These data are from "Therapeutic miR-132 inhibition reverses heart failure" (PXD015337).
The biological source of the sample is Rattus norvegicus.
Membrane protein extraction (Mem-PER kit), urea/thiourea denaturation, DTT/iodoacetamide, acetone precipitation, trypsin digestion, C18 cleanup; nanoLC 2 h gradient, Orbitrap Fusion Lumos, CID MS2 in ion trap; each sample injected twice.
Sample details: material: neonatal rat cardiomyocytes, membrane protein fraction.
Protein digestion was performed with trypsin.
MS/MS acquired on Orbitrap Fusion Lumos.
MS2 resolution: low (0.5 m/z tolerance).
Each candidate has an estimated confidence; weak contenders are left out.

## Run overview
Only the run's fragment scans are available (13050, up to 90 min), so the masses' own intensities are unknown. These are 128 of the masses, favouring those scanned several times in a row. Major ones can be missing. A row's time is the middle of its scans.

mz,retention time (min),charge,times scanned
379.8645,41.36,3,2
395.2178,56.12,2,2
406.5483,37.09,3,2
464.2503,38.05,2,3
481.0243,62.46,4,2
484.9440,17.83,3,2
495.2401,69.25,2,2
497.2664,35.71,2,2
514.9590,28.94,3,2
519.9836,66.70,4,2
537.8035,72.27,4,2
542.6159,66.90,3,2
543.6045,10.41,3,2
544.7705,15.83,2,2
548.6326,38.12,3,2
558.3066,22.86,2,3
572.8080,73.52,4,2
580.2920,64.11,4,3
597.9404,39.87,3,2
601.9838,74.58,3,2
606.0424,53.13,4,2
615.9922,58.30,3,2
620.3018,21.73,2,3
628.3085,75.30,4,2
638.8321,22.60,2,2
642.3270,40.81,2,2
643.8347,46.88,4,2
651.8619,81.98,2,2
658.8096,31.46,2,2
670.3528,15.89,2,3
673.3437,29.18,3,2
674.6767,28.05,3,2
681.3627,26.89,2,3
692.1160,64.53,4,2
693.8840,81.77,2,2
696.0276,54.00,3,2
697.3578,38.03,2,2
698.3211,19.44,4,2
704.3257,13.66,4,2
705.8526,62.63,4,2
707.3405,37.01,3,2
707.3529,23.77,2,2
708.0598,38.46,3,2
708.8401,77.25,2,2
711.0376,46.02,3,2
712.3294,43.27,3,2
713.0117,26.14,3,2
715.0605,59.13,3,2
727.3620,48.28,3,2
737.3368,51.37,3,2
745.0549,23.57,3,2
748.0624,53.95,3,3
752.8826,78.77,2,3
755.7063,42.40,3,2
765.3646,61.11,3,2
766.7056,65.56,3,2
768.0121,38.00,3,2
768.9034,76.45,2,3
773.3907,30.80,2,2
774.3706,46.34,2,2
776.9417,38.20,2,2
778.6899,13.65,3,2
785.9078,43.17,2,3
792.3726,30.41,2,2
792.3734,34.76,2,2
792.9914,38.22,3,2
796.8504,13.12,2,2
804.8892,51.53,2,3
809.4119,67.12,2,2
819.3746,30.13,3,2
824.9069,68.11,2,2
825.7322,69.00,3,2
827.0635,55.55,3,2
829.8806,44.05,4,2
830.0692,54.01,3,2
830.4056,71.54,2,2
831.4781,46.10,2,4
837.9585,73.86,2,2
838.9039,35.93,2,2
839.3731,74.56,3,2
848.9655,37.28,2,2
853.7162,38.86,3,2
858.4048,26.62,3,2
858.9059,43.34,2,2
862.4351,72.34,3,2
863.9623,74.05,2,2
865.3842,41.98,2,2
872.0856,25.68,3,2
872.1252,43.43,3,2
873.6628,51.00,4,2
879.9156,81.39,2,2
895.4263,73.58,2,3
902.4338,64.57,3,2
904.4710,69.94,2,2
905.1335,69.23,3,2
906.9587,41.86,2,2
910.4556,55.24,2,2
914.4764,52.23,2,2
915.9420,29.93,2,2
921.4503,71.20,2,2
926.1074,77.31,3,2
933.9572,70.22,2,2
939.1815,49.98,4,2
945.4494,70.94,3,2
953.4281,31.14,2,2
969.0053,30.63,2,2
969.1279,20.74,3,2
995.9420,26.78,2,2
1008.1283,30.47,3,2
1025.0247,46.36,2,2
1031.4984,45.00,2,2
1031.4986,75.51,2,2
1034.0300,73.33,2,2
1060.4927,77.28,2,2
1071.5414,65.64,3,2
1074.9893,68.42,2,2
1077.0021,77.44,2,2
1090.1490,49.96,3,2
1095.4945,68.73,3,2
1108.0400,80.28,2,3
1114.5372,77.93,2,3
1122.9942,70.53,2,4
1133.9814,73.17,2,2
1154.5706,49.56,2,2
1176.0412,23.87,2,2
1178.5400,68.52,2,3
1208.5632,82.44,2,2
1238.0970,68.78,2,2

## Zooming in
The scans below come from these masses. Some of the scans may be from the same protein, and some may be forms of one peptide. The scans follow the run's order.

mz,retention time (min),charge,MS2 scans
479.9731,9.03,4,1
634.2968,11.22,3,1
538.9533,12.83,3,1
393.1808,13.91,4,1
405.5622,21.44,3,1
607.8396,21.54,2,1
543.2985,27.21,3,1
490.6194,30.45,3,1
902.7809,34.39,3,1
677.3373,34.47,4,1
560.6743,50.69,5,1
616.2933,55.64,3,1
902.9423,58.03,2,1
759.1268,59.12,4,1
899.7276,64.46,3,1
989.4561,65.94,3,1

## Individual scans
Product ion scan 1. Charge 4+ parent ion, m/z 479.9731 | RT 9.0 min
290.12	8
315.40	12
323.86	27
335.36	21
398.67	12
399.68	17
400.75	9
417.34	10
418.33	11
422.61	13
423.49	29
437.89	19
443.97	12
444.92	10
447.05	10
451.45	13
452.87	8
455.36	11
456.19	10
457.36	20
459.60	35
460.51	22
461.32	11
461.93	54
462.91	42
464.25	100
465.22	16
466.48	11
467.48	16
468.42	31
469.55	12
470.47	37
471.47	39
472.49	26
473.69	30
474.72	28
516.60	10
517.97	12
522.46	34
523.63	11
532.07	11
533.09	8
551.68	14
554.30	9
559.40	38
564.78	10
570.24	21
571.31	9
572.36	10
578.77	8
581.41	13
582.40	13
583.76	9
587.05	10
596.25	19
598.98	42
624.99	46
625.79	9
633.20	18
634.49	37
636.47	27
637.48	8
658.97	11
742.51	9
Marked peaks: 624.99 y_10++, 559.40 y_9++, 522.46 b_8++, 636.47 b_10++, 335.36 b_5++ or y_8+++, 570.24 b_4, 437.89 y_7++, 418.33 y_3, 571.31 b_4 isotope, 290.12 y_2, 578.77 b_9++
Likeliest peptide: M(ox)REHVMNEIDNNKDR [leaning, 65%]; MREHVM(ox)NEIDNNKDR [doubtful, 35%]
These differ only in where the modification sits.
Protein: Nucleobindin-2 (Nucb2, Q9JI85)

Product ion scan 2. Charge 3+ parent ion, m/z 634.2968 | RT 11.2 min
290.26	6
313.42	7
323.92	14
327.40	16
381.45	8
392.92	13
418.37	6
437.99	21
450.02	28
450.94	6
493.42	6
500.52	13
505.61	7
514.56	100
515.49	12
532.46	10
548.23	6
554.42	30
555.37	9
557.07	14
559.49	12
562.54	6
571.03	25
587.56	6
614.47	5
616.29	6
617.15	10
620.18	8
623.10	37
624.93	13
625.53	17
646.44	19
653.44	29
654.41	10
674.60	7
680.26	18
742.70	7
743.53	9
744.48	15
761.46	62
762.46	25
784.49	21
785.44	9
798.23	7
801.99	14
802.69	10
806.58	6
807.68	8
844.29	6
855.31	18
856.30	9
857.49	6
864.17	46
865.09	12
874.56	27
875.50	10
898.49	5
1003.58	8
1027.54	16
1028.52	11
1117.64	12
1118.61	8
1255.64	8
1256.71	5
Marked peaks: 514.56 b_8++, 761.46 y_6, 864.17 b_14++, 554.42 b_4, 653.44 b_5, 450.02 b_7++ or y_11+++, 874.56 y_7, 762.46 y_6 isotope, 571.03 b_9++, 437.99 y_7++, 784.49 b_6, 646.44 y_5, 1027.54 b_8, 327.40 b_5++, 744.48 y_6-NH3, 323.92 y_5++, 624.93 y_10++, 392.92 b_6++, 1117.64 y_9, 559.49 y_9++, 1028.52 b_8 isotope, 875.50 y_7 isotope, 654.41 b_5 isotope, 532.46 y_4, 555.37 b_4 isotope, 785.44 b_6 isotope, 807.68 y_13++, 381.45 y_6++, 1255.64 b_10, 1118.61 y_9 isotope, 1003.58 y_8, 674.60 y_11++, 418.37 y_3, 806.58 b_13++, 493.42 y_8-H2O++, 290.26 y_2, 898.49 b_7, 1256.71 b_10 isotope
Likeliest peptide: MREHVMNEIDNNKDR [confident, 99%]
Protein: Nucleobindin-2 (Nucb2, Q9JI85)

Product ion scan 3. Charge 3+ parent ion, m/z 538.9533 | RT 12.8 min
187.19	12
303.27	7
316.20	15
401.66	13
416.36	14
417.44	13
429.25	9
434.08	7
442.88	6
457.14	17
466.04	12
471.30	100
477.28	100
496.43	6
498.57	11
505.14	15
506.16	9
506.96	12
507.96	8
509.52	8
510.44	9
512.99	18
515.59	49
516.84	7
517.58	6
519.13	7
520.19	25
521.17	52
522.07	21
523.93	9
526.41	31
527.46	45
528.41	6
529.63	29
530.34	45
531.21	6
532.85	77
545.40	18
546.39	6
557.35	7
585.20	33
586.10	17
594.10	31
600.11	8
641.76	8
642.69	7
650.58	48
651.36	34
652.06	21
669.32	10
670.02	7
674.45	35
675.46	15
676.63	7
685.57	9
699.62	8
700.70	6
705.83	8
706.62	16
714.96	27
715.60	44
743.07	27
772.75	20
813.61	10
Marked peaks: 471.30 b_8++, 477.28 y_11+++, 532.85 precursor-H2O+++, 515.59 y_12+++, 650.58 y_10++, 674.45 y_5, 594.10 y_9++, 714.96 y_11++, 772.75 y_12++, 545.40 y_4, 316.20 b_3, 675.46 y_5 isotope, 416.36 y_3, 401.66 y_6++, 466.04 y_7++, 187.19 b_2, 813.61 b_7, 429.25 b_4, 303.27 y_2, 434.08 y_10+++, 557.35 b_5, 546.39 y_4 isotope
Likeliest peptide: ADELQKQKEELQR [confident, 99%]
Protein: Nucleobindin-2 (Nucb2, Q9JI85)

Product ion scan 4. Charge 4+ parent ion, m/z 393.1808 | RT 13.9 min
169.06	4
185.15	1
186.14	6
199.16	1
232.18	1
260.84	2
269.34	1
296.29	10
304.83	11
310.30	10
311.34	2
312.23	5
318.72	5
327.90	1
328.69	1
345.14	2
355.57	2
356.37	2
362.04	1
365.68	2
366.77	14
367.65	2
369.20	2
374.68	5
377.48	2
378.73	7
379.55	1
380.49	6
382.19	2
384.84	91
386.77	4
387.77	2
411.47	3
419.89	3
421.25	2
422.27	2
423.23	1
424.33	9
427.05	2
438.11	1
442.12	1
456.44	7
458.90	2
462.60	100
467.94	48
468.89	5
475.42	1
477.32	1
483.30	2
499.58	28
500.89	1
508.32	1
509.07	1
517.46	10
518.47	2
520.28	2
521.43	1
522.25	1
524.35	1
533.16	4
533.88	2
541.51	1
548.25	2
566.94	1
Marked peaks: 462.60 y_12+++, 467.94 y_8++, 366.77 y_6++, 517.46 y_9++, 424.33 y_7++, 186.14 b_2, 318.72 b_6++, 169.06 b_2-NH3, 419.89 b_8++, 520.28 b_5-NH3
Likeliest peptide: GQDHVVSDFSEHGR [confident, 99%]
Protein: Delta-1-pyrroline-5-carboxylate synthase (Aldh18a1, A0A8I6AAN3)

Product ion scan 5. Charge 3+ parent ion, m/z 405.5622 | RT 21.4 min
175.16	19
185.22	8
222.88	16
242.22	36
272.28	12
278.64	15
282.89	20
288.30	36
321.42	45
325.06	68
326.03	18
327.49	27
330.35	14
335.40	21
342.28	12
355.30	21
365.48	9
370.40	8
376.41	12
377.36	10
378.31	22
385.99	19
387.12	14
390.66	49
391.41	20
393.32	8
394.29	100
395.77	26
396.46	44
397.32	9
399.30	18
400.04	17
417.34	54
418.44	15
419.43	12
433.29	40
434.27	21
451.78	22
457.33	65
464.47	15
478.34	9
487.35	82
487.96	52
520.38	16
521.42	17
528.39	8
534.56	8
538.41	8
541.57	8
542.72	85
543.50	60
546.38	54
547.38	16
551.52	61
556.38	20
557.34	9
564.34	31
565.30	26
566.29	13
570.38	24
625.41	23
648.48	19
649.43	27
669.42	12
Marked peaks: 487.35 y_8++, 551.52 y_9++, 417.34 y_3, 546.38 y_4, 288.30 y_2, 242.22 b_2, 335.40 b_6++, 556.38 b_5, 175.16 y_1, 547.38 y_4 isotope, 418.44 y_3 isotope, 278.64 b_5++, 464.47 b_8++, 330.35 y_5++, 342.28 a_3, 669.42 b_6, 557.34 b_5 isotope, 370.40 b_3
Likeliest peptide: LQKADIEEIR [confident, 99%]
Protein: Nucleobindin-2 (Nucb2, Q9JI85)

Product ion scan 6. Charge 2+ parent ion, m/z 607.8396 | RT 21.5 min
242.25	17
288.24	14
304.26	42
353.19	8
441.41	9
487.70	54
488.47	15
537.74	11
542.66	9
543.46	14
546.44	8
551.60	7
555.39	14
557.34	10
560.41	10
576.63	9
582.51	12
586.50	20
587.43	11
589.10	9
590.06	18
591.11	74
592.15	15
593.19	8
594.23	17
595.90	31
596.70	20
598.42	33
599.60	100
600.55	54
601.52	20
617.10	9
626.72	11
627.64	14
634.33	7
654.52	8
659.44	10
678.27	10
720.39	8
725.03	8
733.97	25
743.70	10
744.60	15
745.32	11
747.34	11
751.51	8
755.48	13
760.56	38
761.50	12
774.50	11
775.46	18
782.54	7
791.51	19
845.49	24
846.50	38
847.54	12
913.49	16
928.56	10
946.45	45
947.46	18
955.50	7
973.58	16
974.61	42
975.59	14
Same neutral mass as scan 5, at another charge and at about the same time. Shared peaks include that scan's b_2, y_2, y_4, y_8++ and y_9++.
Marked peaks: 487.70 y_8++, 598.42 precursor-H2O++, 845.49 y_7, 242.25 b_2, 973.58 y_8, 288.24 y_2, 774.50 y_6, 659.44 y_5, 441.41 b_4, 546.44 y_4, 353.19 b_3-NH3, 955.50 y_8-H2O, 551.60 y_9++
Likeliest peptide: LQKADIEEIR [confident, 99%]
Protein: Nucleobindin-2 (Nucb2, Q9JI85)

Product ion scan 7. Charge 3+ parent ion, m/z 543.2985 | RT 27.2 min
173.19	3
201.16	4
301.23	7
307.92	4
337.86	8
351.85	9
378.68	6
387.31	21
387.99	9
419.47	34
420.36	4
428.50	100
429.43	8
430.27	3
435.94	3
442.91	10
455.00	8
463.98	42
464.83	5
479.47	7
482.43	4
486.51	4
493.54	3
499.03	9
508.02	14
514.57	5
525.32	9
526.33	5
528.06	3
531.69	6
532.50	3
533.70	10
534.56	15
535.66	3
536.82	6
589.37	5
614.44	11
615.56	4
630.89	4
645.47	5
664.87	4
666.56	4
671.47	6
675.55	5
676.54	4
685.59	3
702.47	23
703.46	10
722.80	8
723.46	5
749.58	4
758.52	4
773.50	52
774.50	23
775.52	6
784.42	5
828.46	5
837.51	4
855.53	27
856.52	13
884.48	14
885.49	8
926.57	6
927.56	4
Marked peaks: 428.50 y_9++, 773.50 b_7, 463.98 y_10++, 419.47 y_9-H2O++, 855.53 y_9, 774.50 b_7 isotope, 702.47 b_6, 387.31 b_3-NH3 or b_7++, 508.02 b_10++, 856.52 y_9 isotope, 614.44 y_6, 703.46 b_6 isotope, 499.03 b_10-H2O++, 351.85 b_6++, 455.00 y_10-H2O++, 479.47 b_9++, 671.47 y_7, 926.57 y_10, 589.37 b_5, 615.56 y_6 isotope, 758.52 y_8, 927.56 y_10 isotope, 435.94 b_8++
Likeliest peptide: KFQQGIAPSGPAGELK [confident, 99%]
Protein: Nucleobindin-2 (Nucb2, Q9JI85)

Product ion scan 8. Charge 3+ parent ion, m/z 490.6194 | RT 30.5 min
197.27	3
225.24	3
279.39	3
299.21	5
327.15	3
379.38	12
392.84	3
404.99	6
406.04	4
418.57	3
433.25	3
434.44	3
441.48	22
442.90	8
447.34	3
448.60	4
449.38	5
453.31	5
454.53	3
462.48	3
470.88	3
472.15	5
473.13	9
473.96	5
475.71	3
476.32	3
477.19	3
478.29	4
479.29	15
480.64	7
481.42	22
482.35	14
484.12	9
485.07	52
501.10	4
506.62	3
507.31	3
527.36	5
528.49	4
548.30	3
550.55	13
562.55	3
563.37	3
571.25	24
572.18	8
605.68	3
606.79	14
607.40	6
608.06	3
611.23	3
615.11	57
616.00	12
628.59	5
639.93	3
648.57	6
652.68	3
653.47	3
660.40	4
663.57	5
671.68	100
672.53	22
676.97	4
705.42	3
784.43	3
Marked peaks: 671.68 y_11++, 615.11 y_10++, 550.55 y_9++, 379.38 y_6++, 784.43 b_7
Likeliest peptide: KLEVNEAELLRR [fairly confident, 90%]
Protein: Caveolae-associated protein 1 (Cavin1, P85125)

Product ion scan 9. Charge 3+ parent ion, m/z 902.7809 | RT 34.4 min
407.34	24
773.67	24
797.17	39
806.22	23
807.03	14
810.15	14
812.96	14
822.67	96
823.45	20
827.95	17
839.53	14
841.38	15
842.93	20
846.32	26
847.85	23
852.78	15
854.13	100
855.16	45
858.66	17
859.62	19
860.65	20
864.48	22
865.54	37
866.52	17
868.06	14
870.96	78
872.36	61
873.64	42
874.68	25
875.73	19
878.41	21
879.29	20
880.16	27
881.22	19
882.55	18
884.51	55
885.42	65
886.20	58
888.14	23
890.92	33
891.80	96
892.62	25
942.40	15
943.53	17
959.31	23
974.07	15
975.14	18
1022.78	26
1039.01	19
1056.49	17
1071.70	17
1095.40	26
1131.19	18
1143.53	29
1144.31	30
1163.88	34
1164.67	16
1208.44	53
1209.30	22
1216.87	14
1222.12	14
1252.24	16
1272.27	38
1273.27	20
Marked peaks: 872.36 y_7, 873.64 b_14-H2O++, 1163.88 y_19++, 1095.40 y_18++ or b_18++, 959.31 b_8, 1039.01 y_17++, 882.55 b_14++, 943.53 y_8, 1071.70 y_9, 974.07 y_16++, 942.40 b_8-NH3, 1216.87 b_20++
Likeliest peptide: QHDHLEAQKQEYQQAVQQLEQK [confident, 99%]
Protein: Nucleobindin-2 (Nucb2, Q9JI85)

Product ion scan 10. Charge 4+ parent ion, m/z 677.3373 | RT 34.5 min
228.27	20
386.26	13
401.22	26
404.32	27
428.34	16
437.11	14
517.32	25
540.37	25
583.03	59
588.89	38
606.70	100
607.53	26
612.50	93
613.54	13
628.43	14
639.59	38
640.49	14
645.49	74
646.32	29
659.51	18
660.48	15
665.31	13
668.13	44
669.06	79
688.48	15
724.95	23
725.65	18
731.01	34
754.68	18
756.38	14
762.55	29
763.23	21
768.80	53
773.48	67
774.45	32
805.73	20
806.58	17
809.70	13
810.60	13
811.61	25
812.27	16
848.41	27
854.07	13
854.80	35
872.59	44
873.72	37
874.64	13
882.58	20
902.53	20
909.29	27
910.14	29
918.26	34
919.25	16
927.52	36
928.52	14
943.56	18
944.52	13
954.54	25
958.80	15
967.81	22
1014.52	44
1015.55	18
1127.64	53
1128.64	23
The same neutral mass as scan 9, in a different charge state and at about the same time. Recurring here: that scan's b_14++, y_7 and y_8.
Marked peaks: 612.50 b_15+++, 645.49 y_5, 773.48 y_6, 768.80 b_19+++, 872.59 y_7, 588.89 b_14+++, 918.26 b_15++, 774.45 y_6 isotope, 646.32 y_5 isotope, 404.32 y_3, 517.32 y_4, 967.81 b_16++, 882.58 b_14++, 943.56 y_8, 754.68 b_12++, 437.11 y_7++, 628.43 y_5-NH3, 386.26 y_3-H2O, 810.60 y_13++, 944.52 y_8 isotope
Likeliest peptide: QHDHLEAQKQEYQQAVQQLEQK [confident, 99%]
Protein: Nucleobindin-2 (Nucb2, Q9JI85)

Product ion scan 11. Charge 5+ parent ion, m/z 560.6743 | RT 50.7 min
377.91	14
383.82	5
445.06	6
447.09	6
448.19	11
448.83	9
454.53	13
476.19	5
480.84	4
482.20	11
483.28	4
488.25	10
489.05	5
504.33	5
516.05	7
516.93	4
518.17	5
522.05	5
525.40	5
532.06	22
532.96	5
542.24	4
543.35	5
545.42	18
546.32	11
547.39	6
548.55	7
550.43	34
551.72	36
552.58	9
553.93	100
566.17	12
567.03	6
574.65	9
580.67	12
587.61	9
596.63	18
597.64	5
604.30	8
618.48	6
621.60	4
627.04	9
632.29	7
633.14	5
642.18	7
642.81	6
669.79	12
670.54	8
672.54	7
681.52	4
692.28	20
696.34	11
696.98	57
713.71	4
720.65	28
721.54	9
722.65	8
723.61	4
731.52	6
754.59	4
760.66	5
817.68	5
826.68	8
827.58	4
Marked peaks: 551.72 y_14+++, 720.65 y_12++, 532.06 y_9++, 454.53 b_11+++, 669.79 y_11++, 488.25 y_8++ or b_12+++, 504.33 y_4, 542.24 b_4
Likeliest peptide: QFEHLNHQNPDTFESKDLDMLIK [fairly confident, 90%]
Protein: Nucleobindin-2 (Nucb2, Q9JI85)

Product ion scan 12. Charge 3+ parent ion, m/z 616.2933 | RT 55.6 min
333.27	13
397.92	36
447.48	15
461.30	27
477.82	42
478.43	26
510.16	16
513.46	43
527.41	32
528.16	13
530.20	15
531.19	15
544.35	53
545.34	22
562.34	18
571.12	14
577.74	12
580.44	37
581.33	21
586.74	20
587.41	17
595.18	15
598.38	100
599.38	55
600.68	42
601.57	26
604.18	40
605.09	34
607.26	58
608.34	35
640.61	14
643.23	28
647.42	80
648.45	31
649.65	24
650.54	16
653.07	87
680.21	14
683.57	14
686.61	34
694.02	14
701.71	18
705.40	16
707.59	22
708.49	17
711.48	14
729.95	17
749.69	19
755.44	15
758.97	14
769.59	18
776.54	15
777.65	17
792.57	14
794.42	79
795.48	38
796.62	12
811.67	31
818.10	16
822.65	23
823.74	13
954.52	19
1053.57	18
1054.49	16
Marked peaks: 647.42 y_5, 794.42 y_6, 477.82 b_8++, 600.68 b_10++, 795.48 y_6 isotope, 397.92 y_6++, 527.41 b_9++, 648.45 y_5 isotope, 461.30 y_4, 822.65 b_13++, 954.52 b_8, 1053.57 b_9, 447.48 y_7++, 694.02 b_11++, 333.27 y_3
Likeliest peptide: LKEYSSMDVFWQEGK [confident, 99%]
Protein: Sphingosine-1-phosphate lyase 1 (Sgpl1, Q8CHN6)

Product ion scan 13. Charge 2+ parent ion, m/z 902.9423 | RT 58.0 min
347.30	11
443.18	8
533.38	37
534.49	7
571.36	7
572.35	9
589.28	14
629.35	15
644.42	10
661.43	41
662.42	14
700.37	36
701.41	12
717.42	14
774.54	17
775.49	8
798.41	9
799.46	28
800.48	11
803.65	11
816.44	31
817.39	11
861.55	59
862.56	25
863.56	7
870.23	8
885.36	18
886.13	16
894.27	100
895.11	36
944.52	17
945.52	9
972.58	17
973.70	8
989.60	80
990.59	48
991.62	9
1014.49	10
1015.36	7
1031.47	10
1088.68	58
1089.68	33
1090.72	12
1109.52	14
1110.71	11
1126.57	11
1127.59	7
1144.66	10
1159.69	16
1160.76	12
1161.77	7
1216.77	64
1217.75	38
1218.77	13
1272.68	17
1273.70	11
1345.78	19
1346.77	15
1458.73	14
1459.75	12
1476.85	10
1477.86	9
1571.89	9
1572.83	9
Marked peaks: 894.27 precursor-H2O++, 989.60 y_9, 1216.77 y_12, 861.55 y_8, 1088.68 y_10, 990.59 y_9 isotope, 661.43 y_6, 1217.75 y_12 isotope, 533.38 y_5, 700.37 b_7-NH3, 1089.68 y_10 isotope, 816.44 b_8, 799.46 b_8-NH3, 862.56 y_8 isotope, 1345.78 y_13, 972.58 y_9-NH3, 944.52 b_9, 774.54 y_7, 1272.68 b_12, 1159.69 y_11, 629.35 b_6-NH3, 1346.77 y_13 isotope, 1458.73 b_14, 662.42 y_6 isotope, 717.42 b_7, 589.28 b_5, 1160.76 y_11 isotope, 701.41 b_7-NH3 isotope, 817.39 b_8 isotope, 1273.70 b_12 isotope, 347.30 y_3, 800.48 b_8-NH3 isotope, 803.65 y_15++, 1126.57 b_11-H2O, 1014.49 b_10-NH3, 1144.66 b_11, 1476.85 y_14, 644.42 y_6-NH3, 1031.47 b_10, 945.52 b_9 isotope, 572.35 b_5-NH3, 1572.83 b_15 isotope, 1477.86 y_14 isotope, 798.41 b_8-H2O, 1571.89 b_15, 775.49 y_7 isotope, 443.18 b_4-NH3, 973.70 y_9-NH3 isotope, 1015.36 b_10-NH3 isotope, 534.49 y_5 isotope
Likeliest peptide: QAEMEGAVQSIQGELSK [confident, 99%]
Protein: Caveolae-associated protein 1 (Cavin1, P85125)

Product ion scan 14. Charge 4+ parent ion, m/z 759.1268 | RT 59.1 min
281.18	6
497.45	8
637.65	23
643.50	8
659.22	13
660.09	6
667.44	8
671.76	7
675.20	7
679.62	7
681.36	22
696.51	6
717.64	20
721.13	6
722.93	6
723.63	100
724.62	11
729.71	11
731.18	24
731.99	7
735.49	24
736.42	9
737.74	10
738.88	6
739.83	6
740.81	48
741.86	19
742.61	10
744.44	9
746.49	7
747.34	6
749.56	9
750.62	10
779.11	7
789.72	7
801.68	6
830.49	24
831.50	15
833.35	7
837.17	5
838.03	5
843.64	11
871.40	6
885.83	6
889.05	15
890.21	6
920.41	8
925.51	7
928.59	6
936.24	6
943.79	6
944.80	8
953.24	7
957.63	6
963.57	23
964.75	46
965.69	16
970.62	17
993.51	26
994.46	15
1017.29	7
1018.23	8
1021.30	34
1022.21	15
Marked peaks: 964.75 b_18++, 1021.30 b_19++, 993.51 y_7, 830.49 y_6, 735.49 b_20+++, 731.18 b_13++, 963.57 a_9 or b_25+++, 831.50 y_6 isotope, 994.46 y_7 isotope, 659.22 b_6-NH3, 667.44 y_5, 660.09 b_6-NH3 isotope, 936.24 b_17++
Likeliest peptide: VHNVEPVESARIEPPDTGLYYDEYLK [fairly confident, 90%]
Protein: Nucleobindin-2 (Nucb2, Q9JI85)

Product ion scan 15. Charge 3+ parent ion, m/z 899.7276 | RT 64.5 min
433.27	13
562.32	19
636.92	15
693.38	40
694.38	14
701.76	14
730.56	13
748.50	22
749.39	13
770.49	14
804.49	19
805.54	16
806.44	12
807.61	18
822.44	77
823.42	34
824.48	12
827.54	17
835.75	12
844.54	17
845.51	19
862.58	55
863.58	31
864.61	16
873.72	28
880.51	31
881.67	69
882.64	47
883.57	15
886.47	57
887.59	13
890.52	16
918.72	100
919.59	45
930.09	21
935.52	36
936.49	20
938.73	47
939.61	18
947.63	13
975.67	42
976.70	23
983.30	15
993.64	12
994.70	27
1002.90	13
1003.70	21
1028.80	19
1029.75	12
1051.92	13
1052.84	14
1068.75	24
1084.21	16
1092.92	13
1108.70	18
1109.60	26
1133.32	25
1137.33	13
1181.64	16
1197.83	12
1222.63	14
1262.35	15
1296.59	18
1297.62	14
Marked peaks: 918.72 y_15++, 822.44 y_6, 862.58 b_7, 938.73 b_16++, 975.67 y_16++, 693.38 y_5, 935.52 y_7, 823.42 y_6 isotope, 863.58 b_7 isotope, 1133.32 b_19++, 1068.75 b_18++, 748.50 b_6, 936.49 y_7 isotope, 845.51 b_7-NH3, 562.32 y_4, 807.61 b_14-H2O++, 1296.59 y_10, 844.54 b_7-H2O, 1181.64 y_9, 1262.35 b_21++, 636.92 b_11++, 1297.62 y_10 isotope, 701.76 b_12++, 694.38 y_5 isotope, 433.27 y_3, 749.39 b_6 isotope, 1197.83 b_20++
Likeliest peptide: ELDKVYNPQNAEDDMIEMEEER [confident, 99%]
Protein: Nucleobindin-2 (Nucb2, Q9JI85)

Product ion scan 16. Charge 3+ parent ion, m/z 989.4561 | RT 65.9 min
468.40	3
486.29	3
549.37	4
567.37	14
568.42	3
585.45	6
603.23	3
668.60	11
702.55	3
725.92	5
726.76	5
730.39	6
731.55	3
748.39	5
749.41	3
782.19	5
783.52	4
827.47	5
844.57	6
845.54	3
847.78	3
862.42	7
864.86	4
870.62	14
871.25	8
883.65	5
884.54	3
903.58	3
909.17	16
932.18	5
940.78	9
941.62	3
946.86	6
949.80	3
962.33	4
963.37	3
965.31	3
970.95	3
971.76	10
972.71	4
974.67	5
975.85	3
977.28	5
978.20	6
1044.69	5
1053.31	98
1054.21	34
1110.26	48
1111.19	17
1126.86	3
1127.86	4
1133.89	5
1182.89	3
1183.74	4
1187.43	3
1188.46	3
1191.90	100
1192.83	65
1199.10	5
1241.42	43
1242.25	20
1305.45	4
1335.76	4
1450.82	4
Compared with scan 15, the neutral mass is about 269.19 Da heavier. Recurring here: scan 15's b_6 and b_7. Shifted by that mass, divided by the ion's charge: that scan's y_5 to 962.33 (y_7 here), y_9 to 1450.82 (y_11 here), y_15++ to 1053.31 (y_17++ here), y_16++ to 1110.26 (y_18++ here).
Marked peaks: 1191.90 y_19++, 1053.31 y_17++, 1110.26 y_18++, 1241.42 y_20++, 909.17 y_22+++, 567.37 b_5-H2O, 870.62 y_21+++, 668.60 y_10++, 940.78 y_15++ or y_23-H2O+++, 862.42 b_7, 730.39 b_6-H2O, 585.45 b_5, 748.39 b_6, 783.52 y_12++, 962.33 y_7, 1335.76 y_10, 1450.82 y_11, 749.41 b_6 isotope, 568.42 b_5-H2O isotope, 963.37 y_7 isotope, 486.29 b_4, 731.55 b_6-H2O isotope
Likeliest peptide: ELDKVYNPQNAEDDMIEMEEERLR [confident, 99%]
Protein: Nucleobindin-2 (Nucb2, Q9JI85)

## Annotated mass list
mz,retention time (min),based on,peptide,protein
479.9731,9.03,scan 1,M(ox)REHVMNEIDNNKDR (site uncertain),Nucb2
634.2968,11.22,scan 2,MREHVMNEIDNNKDR,Nucb2
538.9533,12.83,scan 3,ADELQKQKEELQR,Nucb2
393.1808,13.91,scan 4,GQDHVVSDFSEHGR,Aldh18a1
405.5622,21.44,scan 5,LQKADIEEIR,Nucb2
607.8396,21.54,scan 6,LQKADIEEIR,Nucb2
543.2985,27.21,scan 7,KFQQGIAPSGPAGELK,Nucb2
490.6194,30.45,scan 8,KLEVNEAELLRR,Cavin1
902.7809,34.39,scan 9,QHDHLEAQKQEYQQAVQQLEQK,Nucb2
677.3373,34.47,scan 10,QHDHLEAQKQEYQQAVQQLEQK,Nucb2
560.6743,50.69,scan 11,QFEHLNHQNPDTFESKDLDMLIK,Nucb2
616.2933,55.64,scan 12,LKEYSSMDVFWQEGK,Sgpl1
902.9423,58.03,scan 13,QAEMEGAVQSIQGELSK,Cavin1
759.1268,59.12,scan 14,VHNVEPVESARIEPPDTGLYYDEYLK,Nucb2
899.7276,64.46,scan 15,ELDKVYNPQNAEDDMIEMEEER,Nucb2
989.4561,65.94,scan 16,ELDKVYNPQNAEDDMIEMEEERLR,Nucb2

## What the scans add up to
- Scans 1, 2, 3, 5, 6, 7, 9, 10, 11, 14, 15 and 16: 9 peptides of Nucleobindin-2 (Nucb2, Q9JI85). These scans cover residues 34-59, 75-84, 138-160, 273-311 and 365-415 of its 420 residues.
- Scans 8 and 13: 2 peptides of Caveolae-associated protein 1 (Cavin1, P85125). These scans cover residues 81-97 and 139-150 of its 392 residues.